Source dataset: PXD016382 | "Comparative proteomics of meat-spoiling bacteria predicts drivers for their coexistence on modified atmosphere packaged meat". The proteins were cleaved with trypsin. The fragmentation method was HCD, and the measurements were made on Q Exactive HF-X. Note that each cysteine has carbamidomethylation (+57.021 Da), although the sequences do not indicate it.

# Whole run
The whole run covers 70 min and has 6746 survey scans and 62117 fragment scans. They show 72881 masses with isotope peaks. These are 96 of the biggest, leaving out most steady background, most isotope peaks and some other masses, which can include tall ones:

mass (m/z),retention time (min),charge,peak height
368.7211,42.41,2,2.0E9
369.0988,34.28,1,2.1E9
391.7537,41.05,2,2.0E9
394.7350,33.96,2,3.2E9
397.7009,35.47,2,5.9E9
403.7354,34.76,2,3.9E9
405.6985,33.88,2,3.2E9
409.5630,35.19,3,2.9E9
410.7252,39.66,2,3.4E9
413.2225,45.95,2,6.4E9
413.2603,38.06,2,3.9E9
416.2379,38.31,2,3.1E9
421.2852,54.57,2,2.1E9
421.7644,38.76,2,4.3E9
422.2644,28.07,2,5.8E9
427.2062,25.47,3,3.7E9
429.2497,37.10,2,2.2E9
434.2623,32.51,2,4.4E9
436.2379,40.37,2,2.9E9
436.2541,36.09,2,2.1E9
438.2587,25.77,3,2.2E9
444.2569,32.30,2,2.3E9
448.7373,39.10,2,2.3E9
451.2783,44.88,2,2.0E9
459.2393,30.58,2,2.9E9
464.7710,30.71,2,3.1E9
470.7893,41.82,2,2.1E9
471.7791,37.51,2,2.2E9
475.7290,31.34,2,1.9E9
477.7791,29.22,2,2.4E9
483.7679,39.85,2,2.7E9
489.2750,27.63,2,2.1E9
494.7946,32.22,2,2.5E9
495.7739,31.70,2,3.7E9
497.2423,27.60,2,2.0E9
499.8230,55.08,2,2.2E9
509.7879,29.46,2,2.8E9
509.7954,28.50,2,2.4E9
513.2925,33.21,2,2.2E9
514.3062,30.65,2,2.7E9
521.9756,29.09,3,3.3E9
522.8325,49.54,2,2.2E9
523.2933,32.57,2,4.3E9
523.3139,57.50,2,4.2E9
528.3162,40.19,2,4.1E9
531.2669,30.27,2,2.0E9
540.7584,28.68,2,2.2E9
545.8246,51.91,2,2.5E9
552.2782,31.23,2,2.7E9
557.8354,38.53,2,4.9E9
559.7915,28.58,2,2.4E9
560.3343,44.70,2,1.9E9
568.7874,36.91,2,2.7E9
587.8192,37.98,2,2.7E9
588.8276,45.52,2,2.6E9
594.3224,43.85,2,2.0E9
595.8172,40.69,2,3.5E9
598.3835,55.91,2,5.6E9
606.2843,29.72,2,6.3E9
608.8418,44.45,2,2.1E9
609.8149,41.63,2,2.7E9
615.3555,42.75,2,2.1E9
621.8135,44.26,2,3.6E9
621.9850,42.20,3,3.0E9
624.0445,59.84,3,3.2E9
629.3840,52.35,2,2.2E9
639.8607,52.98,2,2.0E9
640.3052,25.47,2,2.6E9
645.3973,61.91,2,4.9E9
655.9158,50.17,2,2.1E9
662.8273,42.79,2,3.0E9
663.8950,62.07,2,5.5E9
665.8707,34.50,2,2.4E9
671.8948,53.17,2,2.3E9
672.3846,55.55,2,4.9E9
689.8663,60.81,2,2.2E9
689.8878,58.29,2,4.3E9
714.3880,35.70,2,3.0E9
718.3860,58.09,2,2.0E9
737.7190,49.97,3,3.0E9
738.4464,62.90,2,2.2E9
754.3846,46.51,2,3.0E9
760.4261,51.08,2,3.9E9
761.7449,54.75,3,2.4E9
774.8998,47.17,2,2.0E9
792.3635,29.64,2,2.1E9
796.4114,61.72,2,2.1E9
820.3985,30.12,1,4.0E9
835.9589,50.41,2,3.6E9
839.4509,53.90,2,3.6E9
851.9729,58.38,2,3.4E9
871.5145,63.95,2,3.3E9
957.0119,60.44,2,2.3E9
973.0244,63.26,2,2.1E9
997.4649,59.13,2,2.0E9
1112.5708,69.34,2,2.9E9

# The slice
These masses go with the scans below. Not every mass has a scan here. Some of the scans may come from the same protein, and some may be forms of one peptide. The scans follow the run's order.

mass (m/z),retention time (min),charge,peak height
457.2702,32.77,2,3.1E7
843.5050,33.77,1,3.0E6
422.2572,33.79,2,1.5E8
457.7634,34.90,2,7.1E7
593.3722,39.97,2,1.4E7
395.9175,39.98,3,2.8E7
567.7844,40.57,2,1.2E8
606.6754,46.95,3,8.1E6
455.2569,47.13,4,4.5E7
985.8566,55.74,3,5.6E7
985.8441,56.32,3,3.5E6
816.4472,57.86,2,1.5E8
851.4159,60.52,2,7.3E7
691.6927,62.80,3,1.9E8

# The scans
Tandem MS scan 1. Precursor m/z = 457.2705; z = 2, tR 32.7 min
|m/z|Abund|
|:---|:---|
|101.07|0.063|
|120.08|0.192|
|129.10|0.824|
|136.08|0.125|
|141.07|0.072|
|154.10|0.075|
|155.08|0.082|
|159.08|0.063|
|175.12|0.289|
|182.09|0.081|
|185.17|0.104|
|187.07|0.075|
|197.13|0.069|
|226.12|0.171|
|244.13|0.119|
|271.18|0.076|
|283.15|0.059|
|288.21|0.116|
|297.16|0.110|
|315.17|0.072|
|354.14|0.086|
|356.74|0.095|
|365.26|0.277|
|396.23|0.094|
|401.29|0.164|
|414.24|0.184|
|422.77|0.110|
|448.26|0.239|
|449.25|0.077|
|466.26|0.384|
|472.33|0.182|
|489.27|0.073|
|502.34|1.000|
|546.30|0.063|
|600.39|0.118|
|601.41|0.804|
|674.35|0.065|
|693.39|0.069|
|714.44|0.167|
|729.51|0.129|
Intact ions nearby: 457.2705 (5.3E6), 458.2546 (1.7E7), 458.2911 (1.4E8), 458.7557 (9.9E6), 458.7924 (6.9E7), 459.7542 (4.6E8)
Peaks accounted for: y1 at 175.12; y2 at 288.21; y3 at 401.29; y4 at 472.33; y6 at 600.39; y7 at 714.44; y2-NH3 at 271.18; b2-H2O at 182.09; b4-NH3 at 354.14; a1 at 101.07; precursor-H2O(2+) at 448.26
ID: QANGAALIR (99%)
Protein: Polyribonucleotide nucleotidyltransferase (pnp, A0AAW8RAW8)

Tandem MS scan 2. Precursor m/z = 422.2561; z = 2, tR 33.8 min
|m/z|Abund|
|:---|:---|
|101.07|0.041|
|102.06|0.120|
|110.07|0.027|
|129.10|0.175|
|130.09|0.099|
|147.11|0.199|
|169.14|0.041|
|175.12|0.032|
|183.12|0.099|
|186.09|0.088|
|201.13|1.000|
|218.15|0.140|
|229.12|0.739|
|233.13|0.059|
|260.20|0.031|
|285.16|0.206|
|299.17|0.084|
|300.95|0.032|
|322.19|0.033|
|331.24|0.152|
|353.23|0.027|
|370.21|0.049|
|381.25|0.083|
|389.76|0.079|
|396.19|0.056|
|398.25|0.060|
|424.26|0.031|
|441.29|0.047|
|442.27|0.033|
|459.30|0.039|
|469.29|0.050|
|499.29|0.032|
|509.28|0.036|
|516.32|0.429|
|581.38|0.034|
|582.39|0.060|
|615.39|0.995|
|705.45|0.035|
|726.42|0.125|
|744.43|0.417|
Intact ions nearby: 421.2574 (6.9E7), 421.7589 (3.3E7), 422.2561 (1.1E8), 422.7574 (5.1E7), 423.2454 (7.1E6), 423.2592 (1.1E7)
Peaks accounted for: y1 at 147.11; y2 at 218.15; y3 at 331.24; y4 at 459.30; y5 at 516.32; y6 at 615.39; y7 at 744.43; b2 at 229.12; y1-H2O at 129.10; y1-NH3 at 130.09; y4-H2O at 441.29; y4-NH3 at 442.27; y5-NH3 at 499.29; y7-H2O at 726.42; a2 at 201.13; internal GQ at 186.09; internal VGQ at 285.16; internal GQL at 299.17; internal VGQL at 398.25; imm Q at 101.07; imm E at 102.06
ID: VEVGQLAK (99%)
Protein: Polyribonucleotide nucleotidyltransferase (pnp, A0AAW8RAW8)

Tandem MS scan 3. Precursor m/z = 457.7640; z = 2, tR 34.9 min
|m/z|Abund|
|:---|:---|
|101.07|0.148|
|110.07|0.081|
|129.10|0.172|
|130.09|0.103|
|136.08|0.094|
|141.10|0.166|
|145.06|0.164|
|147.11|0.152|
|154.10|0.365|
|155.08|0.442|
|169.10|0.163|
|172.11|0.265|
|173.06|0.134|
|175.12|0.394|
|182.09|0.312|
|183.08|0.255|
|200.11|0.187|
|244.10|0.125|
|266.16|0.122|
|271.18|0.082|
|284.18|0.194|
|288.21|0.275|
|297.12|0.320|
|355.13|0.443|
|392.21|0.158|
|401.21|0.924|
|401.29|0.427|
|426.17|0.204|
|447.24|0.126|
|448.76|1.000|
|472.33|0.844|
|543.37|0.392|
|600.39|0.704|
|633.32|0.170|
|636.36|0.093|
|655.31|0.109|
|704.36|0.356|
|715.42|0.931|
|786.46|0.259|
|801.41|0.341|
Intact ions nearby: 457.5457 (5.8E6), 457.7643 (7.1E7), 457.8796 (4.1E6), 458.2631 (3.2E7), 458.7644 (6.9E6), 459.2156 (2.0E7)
Relative to scan 1, the neutral mass is about 0.99 Da heavier. Shared peaks include that scan's y1, y2, y3, y4 and y6. Moved by the same mass: that scan's y7 to 715.42.
Peaks accounted for: y1 at 175.12; y2 at 288.21; y3 at 401.29; y4 at 472.33; y5 at 543.37; y6 at 600.39; y7 at 715.42; y8 at 786.46; b2 at 200.11; y2-NH3 at 271.18; b2-H2O at 182.09; b2-NH3 at 183.08; b3-H2O at 297.12; b4-NH3 at 355.13; b5-NH3 at 426.17; a1 at 101.07; a2 at 172.11; precursor-H2O(2+) at 448.76; internal N(+0.98)G-CO at 145.06; internal N(+0.98)G at 173.06; internal AN(+0.98)G at 244.10
ID: QAN(+0.98)GAALIR (99%)
Protein: Polyribonucleotide nucleotidyltransferase (pnp, A0AAW8RAW8)

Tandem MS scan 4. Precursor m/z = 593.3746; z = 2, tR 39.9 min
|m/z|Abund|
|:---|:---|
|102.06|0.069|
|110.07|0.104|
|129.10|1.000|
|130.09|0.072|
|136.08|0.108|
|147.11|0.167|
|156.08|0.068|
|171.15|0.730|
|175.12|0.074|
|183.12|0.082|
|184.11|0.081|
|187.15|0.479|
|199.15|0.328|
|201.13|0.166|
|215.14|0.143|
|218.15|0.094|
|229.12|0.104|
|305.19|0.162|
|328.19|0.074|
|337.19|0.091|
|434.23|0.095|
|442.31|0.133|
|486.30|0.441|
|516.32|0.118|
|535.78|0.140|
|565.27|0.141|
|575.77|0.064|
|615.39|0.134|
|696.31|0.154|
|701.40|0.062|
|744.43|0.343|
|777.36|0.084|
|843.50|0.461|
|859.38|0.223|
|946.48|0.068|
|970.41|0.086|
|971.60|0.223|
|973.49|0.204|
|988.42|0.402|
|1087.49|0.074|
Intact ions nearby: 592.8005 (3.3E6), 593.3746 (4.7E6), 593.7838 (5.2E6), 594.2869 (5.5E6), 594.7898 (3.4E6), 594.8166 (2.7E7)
Compared with scan 2, this peptide measures about 342.24 Da heavier. Recurring here: that scan's y1, y2, y5, y6 and y7.
Peaks accounted for: y1 at 147.11; y2 at 218.15; y5 at 516.32; y6 at 615.39; y7 at 744.43; y8 at 843.50; y9 at 971.60; y9(2+) at 486.30; b2 at 215.14; b4 at 442.31; y1-H2O at 129.10; y1-NH3 at 130.09; y2-NH3 at 201.13; a2 at 187.15; internal VEV at 328.19; imm E at 102.06
ID: TLKVEVGQLAK (99%)
Protein: Polyribonucleotide nucleotidyltransferase (pnp, A0AAW8RAW8)

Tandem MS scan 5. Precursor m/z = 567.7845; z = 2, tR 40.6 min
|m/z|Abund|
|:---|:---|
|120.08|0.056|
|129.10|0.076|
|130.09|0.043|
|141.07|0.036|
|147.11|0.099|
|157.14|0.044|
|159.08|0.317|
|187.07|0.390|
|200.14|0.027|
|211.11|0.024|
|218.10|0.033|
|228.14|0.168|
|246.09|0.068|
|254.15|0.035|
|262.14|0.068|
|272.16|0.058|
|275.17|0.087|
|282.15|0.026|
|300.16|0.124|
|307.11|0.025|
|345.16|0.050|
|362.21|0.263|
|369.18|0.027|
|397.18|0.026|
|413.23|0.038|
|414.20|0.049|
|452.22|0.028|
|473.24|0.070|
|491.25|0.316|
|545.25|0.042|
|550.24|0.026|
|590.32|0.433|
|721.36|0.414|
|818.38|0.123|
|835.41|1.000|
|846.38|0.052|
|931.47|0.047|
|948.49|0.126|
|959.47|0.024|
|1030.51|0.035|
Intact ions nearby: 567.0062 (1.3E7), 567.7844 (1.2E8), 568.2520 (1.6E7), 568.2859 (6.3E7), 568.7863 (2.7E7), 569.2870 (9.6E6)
Peaks accounted for: y1 at 147.11; y3 at 275.17; y4 at 362.21; y5 at 491.25; y6 at 590.32; y7 at 721.36; y8 at 835.41; y9 at 948.49; b2 at 187.07; b3 at 300.16; b4 at 414.20; b5 at 545.25; y1-H2O at 129.10; y1-NH3 at 130.09; y2-H2O at 200.14; y5-H2O at 473.24; y8-NH3 at 818.38; y9-NH3 at 931.47; b3-H2O at 282.15; b4-NH3 at 397.18; a2 at 159.08; a3 at 272.16; internal NM-CO at 218.10; internal IN at 228.14; internal NM at 246.09; internal NMV at 345.16
ID: DAINMVESGAK (99%)
Protein: Polyribonucleotide nucleotidyltransferase (pnp, A0AAW8RAW8)

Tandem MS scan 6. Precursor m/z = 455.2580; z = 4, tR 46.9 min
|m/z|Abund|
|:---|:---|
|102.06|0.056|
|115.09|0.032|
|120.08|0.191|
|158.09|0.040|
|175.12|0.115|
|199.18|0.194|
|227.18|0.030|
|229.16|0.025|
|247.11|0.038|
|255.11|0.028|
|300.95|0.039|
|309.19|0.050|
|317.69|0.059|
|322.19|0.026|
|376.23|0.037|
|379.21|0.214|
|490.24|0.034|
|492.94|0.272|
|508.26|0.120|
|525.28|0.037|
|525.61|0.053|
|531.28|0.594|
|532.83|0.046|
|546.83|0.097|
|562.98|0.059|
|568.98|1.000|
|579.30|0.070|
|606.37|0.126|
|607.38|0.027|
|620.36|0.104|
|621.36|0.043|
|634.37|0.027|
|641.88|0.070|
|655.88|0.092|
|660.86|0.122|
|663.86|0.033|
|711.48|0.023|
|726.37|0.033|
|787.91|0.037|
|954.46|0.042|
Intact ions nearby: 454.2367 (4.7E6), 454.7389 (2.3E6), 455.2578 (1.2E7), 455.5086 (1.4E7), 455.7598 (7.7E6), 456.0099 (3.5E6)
Peaks accounted for: y1 at 175.12; y2 at 322.19; y3 at 379.21; y4 at 508.26; y5 at 579.30; y6 at 726.37; y8 at 954.46; y11(2+) at 660.86; y12(3+) at 492.94; y13(3+) at 531.28; y14(3+) at 568.98; b2 at 227.18; b9(2+) at 546.83; b10(2+) at 620.36; b11(2+) at 655.88; y1-NH3 at 158.09; y4-H2O at 490.24; y13-NH3(2+) at 787.91; a2 at 199.18; imm E at 102.06; imm F at 120.08
ID: LIDRPIRPMFAEGFR (99%)
Protein: Polyribonucleotide nucleotidyltransferase (pnp, A0AAW8RAW8)

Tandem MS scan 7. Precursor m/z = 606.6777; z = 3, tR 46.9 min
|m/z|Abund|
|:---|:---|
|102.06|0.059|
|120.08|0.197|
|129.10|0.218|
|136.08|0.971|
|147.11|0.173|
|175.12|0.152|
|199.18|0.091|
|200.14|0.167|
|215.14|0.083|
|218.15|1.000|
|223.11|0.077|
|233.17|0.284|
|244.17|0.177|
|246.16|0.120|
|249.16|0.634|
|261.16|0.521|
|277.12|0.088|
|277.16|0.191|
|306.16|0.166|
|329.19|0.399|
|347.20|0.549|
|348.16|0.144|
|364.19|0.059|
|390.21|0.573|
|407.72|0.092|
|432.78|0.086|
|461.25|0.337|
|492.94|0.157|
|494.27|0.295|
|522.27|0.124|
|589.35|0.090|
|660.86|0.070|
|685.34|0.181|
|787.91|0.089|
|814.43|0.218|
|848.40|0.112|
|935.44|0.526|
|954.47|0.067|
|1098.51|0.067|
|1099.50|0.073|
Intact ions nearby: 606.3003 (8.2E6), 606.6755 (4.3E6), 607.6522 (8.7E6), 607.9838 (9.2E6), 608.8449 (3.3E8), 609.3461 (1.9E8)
Peaks accounted for: y1 at 175.12; y11(2+) at 660.86; b7(2+) at 432.78; y13-NH3(2+) at 787.91; a2 at 199.18; imm E at 102.06; imm F at 120.08
ID: LIDRPIRPMFAEGFR (60%) / none of these (40%)
Protein: Polyribonucleotide nucleotidyltransferase (pnp, A0AAW8RAW8), if the peptide is right

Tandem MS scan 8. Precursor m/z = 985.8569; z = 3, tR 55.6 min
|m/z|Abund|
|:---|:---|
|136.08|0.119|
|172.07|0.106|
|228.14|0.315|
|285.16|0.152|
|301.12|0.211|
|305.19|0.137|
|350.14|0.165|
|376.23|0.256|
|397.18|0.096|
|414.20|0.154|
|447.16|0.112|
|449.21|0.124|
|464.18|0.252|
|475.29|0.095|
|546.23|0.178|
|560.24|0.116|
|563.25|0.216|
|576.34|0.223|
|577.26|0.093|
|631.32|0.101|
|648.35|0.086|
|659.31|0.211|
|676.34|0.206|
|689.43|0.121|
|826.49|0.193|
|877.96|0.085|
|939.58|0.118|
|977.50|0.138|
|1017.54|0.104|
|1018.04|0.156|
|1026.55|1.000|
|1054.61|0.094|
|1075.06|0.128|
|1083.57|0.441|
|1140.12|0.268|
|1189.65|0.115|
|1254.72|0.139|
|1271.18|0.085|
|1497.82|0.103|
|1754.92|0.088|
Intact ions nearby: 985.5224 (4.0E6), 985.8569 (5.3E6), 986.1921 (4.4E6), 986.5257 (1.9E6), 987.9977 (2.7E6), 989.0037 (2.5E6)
Peaks accounted for: y3 at 305.19; y4 at 376.23; y5 at 475.29; y6 at 576.34; y7 at 689.43; y8 at 826.49; y9 at 939.58; y10 at 1054.61; y12 at 1254.72; y14 at 1497.82; y16 at 1754.92; y16(2+) at 877.96; y19(2+) at 1026.55; y20(2+) at 1083.57; y21(2+) at 1140.12; y22(2+) at 1189.65; y23(2+) at 1271.18; b2 at 228.14; b3 at 285.16; b4 at 414.20; b5 at 577.26; b6 at 676.34; y19-H2O(2+) at 1017.54; y19-NH3(2+) at 1018.04; y20-NH3(2+) at 1075.06; b4-NH3 at 397.18; b5-NH3 at 560.24; b6-NH3 at 659.31; a6 at 648.35; internal NG at 172.07; internal NGE at 301.12; internal GEY at 350.14; internal GEYV at 449.21; internal NGEY at 464.18; imm Y at 136.08
ID: INGEYVINPTVEQNELSDIHLTVAGTK via the M+1 peak (99%)
Protein: Polyribonucleotide nucleotidyltransferase (pnp, A0AAW8RAW8)

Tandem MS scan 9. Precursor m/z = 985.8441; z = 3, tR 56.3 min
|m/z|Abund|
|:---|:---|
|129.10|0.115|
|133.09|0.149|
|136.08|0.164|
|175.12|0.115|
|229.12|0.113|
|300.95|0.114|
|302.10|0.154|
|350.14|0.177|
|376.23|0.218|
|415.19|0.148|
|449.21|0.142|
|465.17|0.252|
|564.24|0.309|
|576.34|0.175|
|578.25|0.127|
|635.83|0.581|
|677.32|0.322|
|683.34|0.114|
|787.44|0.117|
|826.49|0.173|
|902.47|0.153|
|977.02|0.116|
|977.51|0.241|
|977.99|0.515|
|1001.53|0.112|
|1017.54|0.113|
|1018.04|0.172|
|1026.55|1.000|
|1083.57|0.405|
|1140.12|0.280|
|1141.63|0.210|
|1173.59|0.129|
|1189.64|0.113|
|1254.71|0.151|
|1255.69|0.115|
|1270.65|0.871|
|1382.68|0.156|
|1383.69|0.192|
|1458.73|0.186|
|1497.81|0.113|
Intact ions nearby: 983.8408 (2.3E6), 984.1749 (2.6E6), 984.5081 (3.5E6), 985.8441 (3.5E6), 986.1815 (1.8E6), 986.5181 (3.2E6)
Peaks accounted for: y4 at 376.23; y6 at 576.34; y8 at 826.49; y11 at 1141.63; y12 at 1254.71; y14 at 1497.81; y19(2+) at 1026.55; y20(2+) at 1083.57; y21(2+) at 1140.12; y22(2+) at 1189.64; b2 at 229.12; b4 at 415.19; b5 at 578.25; b6 at 677.32; b13 at 1458.73; y1-H2O at 129.10; y19-H2O(2+) at 1017.54; y19-NH3(2+) at 1018.04; internal N(+0.98)GE at 302.10; internal GEY at 350.14; internal GEYV at 449.21; internal N(+0.98)GEY at 465.17; imm Y at 136.08
ID: IN(+0.98)GEYVINPTVEQNELSDIHLTVAGTK (98%)
Protein: Polyribonucleotide nucleotidyltransferase (pnp, A0AAW8RAW8)

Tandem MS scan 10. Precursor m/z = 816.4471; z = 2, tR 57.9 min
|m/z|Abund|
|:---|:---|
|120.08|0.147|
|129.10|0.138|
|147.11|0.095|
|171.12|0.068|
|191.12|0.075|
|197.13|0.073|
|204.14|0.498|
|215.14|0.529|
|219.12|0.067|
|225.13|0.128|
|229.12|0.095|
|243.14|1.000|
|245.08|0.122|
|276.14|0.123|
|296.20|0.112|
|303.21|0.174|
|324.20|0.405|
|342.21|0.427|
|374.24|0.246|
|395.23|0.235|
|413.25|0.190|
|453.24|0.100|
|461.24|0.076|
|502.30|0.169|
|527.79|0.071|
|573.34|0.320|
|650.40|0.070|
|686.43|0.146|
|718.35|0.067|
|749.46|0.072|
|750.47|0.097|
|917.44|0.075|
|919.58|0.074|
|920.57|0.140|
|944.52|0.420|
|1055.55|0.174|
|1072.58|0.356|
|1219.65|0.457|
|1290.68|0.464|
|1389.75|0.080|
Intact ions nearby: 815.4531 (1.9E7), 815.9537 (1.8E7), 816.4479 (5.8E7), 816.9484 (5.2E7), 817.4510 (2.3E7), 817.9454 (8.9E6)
Peaks accounted for: y1 at 147.11; y2 at 204.14; y3 at 303.21; y4 at 374.24; y5 at 502.30; y6 at 573.34; y7 at 686.43; y9 at 944.52; y10 at 1072.58; y11 at 1219.65; y12 at 1290.68; y13 at 1389.75; b2 at 243.14; b3 at 342.21; b4 at 413.25; y1-H2O at 129.10; y10-NH3 at 1055.55; y10-H2O(2+) at 527.79; b2-H2O at 225.13; b3-H2O at 324.20; b4-H2O at 395.23; a2 at 215.14; internal VA at 171.12; internal AF-CO at 191.12; internal AF at 219.12; internal FQ at 276.14; imm F at 120.08
ID: ELVAFQEEIAQAVGK (98%)
Protein: Polyribonucleotide nucleotidyltransferase (pnp, A0AAW8RAW8)

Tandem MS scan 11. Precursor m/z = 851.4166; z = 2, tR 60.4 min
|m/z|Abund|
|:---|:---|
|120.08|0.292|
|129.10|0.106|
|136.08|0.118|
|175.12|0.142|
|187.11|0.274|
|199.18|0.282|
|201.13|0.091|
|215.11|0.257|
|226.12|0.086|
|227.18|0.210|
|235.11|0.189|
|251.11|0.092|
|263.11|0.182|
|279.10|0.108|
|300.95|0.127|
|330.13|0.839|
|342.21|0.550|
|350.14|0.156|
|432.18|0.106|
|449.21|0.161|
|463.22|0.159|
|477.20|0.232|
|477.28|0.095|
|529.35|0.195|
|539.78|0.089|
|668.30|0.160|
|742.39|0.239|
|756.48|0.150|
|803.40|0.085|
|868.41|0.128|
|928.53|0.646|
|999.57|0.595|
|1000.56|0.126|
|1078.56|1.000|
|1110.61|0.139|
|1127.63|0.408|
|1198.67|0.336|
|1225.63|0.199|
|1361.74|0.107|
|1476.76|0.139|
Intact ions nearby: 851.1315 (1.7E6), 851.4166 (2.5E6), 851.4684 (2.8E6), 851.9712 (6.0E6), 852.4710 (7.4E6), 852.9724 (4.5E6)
Peaks accounted for: y5 at 668.30; y7 at 868.41; y9 at 1078.56; y9(2+) at 539.78; y10 at 1225.63; b2 at 215.11; b3 at 330.13; b4 at 477.20; y1-H2O at 129.10; a2 at 187.11; a4 at 449.21; imm F at 120.08; imm Y at 136.08
ID: DVDFFPLTVNYDEK (90%)
Protein: Polyribonucleotide nucleotidyltransferase (pnp, A0AAW8RAW8)
Looks chimeric with: LLDYAQAGDNIGALLR [z=2] - y1 at 175.12; b2 at 227.18; b3 at 342.21; y5 at 529.35; y7 at 756.48; y9 at 928.53; y10 at 999.57; y11 at 1127.63; y12 at 1198.67; y14 at 1476.76

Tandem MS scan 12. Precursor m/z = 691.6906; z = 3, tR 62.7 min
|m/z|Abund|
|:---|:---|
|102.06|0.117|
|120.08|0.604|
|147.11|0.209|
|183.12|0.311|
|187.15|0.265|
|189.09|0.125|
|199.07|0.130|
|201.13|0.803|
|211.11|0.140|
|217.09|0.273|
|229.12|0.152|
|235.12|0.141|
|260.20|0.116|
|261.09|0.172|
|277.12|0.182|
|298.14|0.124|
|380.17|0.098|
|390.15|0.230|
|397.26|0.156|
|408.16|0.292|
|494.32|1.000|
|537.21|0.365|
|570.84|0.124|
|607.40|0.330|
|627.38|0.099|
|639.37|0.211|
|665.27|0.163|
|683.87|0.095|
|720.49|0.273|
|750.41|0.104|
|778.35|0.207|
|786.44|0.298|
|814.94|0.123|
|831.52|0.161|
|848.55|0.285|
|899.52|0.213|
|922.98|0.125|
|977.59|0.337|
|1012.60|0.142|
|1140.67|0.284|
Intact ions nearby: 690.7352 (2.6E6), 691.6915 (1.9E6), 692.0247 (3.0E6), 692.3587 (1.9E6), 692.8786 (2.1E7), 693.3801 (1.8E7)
Peaks accounted for: y1 at 147.11; y2 at 260.20; y6 at 639.37; y7 at 786.44; y8 at 899.52; y9 at 1012.60; y11 at 1140.67; y11(2+) at 570.84; y12(2+) at 627.38; y14(2+) at 750.41; y15(2+) at 814.94; y17(2+) at 922.98; b2 at 229.12; b2-H2O at 211.11; b3-H2O at 298.14; a1 at 102.06; a2 at 201.13; internal SE-CO at 189.09; internal SE-H2O at 199.07; internal SE at 217.09; imm F at 120.08
ID: EVSEEDMLGALLFGHNAIK (50%) / EVSEEDMLGALIFGHNAIK (50%)
The I/L forms fit the peaks equally well.
Protein: a variant or close relative of Polyribonucleotide nucleotidyltransferase (pnp, A0AAW8RAW8)

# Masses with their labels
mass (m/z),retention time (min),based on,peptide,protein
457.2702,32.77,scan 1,QANGAALIR,pnp
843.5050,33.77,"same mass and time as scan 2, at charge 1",VEVGQLAK,pnp
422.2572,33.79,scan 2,VEVGQLAK,pnp
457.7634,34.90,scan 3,QAN(+0.98)GAALIR,pnp
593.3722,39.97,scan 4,TLKVEVGQLAK,pnp
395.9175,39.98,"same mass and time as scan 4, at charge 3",TLKVEVGQLAK,pnp
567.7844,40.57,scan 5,DAINMVESGAK,pnp
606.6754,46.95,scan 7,LIDRPIRPMFAEGFR (uncertain),"pnp, if the peptide is right"
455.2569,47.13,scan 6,LIDRPIRPMFAEGFR,pnp
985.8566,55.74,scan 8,INGEYVINPTVEQNELSDIHLTVAGTK via the M+1 peak,pnp
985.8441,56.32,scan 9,IN(+0.98)GEYVINPTVEQNELSDIHLTVAGTK,pnp
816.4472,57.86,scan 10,ELVAFQEEIAQAVGK,pnp
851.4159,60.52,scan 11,DVDFFPLTVNYDEK,pnp
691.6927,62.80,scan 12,EVSEEDMLGALLFGHNAIK (I or L uncertain),a variant or close relative of pnp

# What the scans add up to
- Scans 1, 2, 3, 4, 5, 6, 8, 9, 10, 11 and 12: 9 peptides of Polyribonucleotide nucleotidyltransferase (pnp, A0AAW8RAW8) or of its close relatives. Scan 7 may belong here too.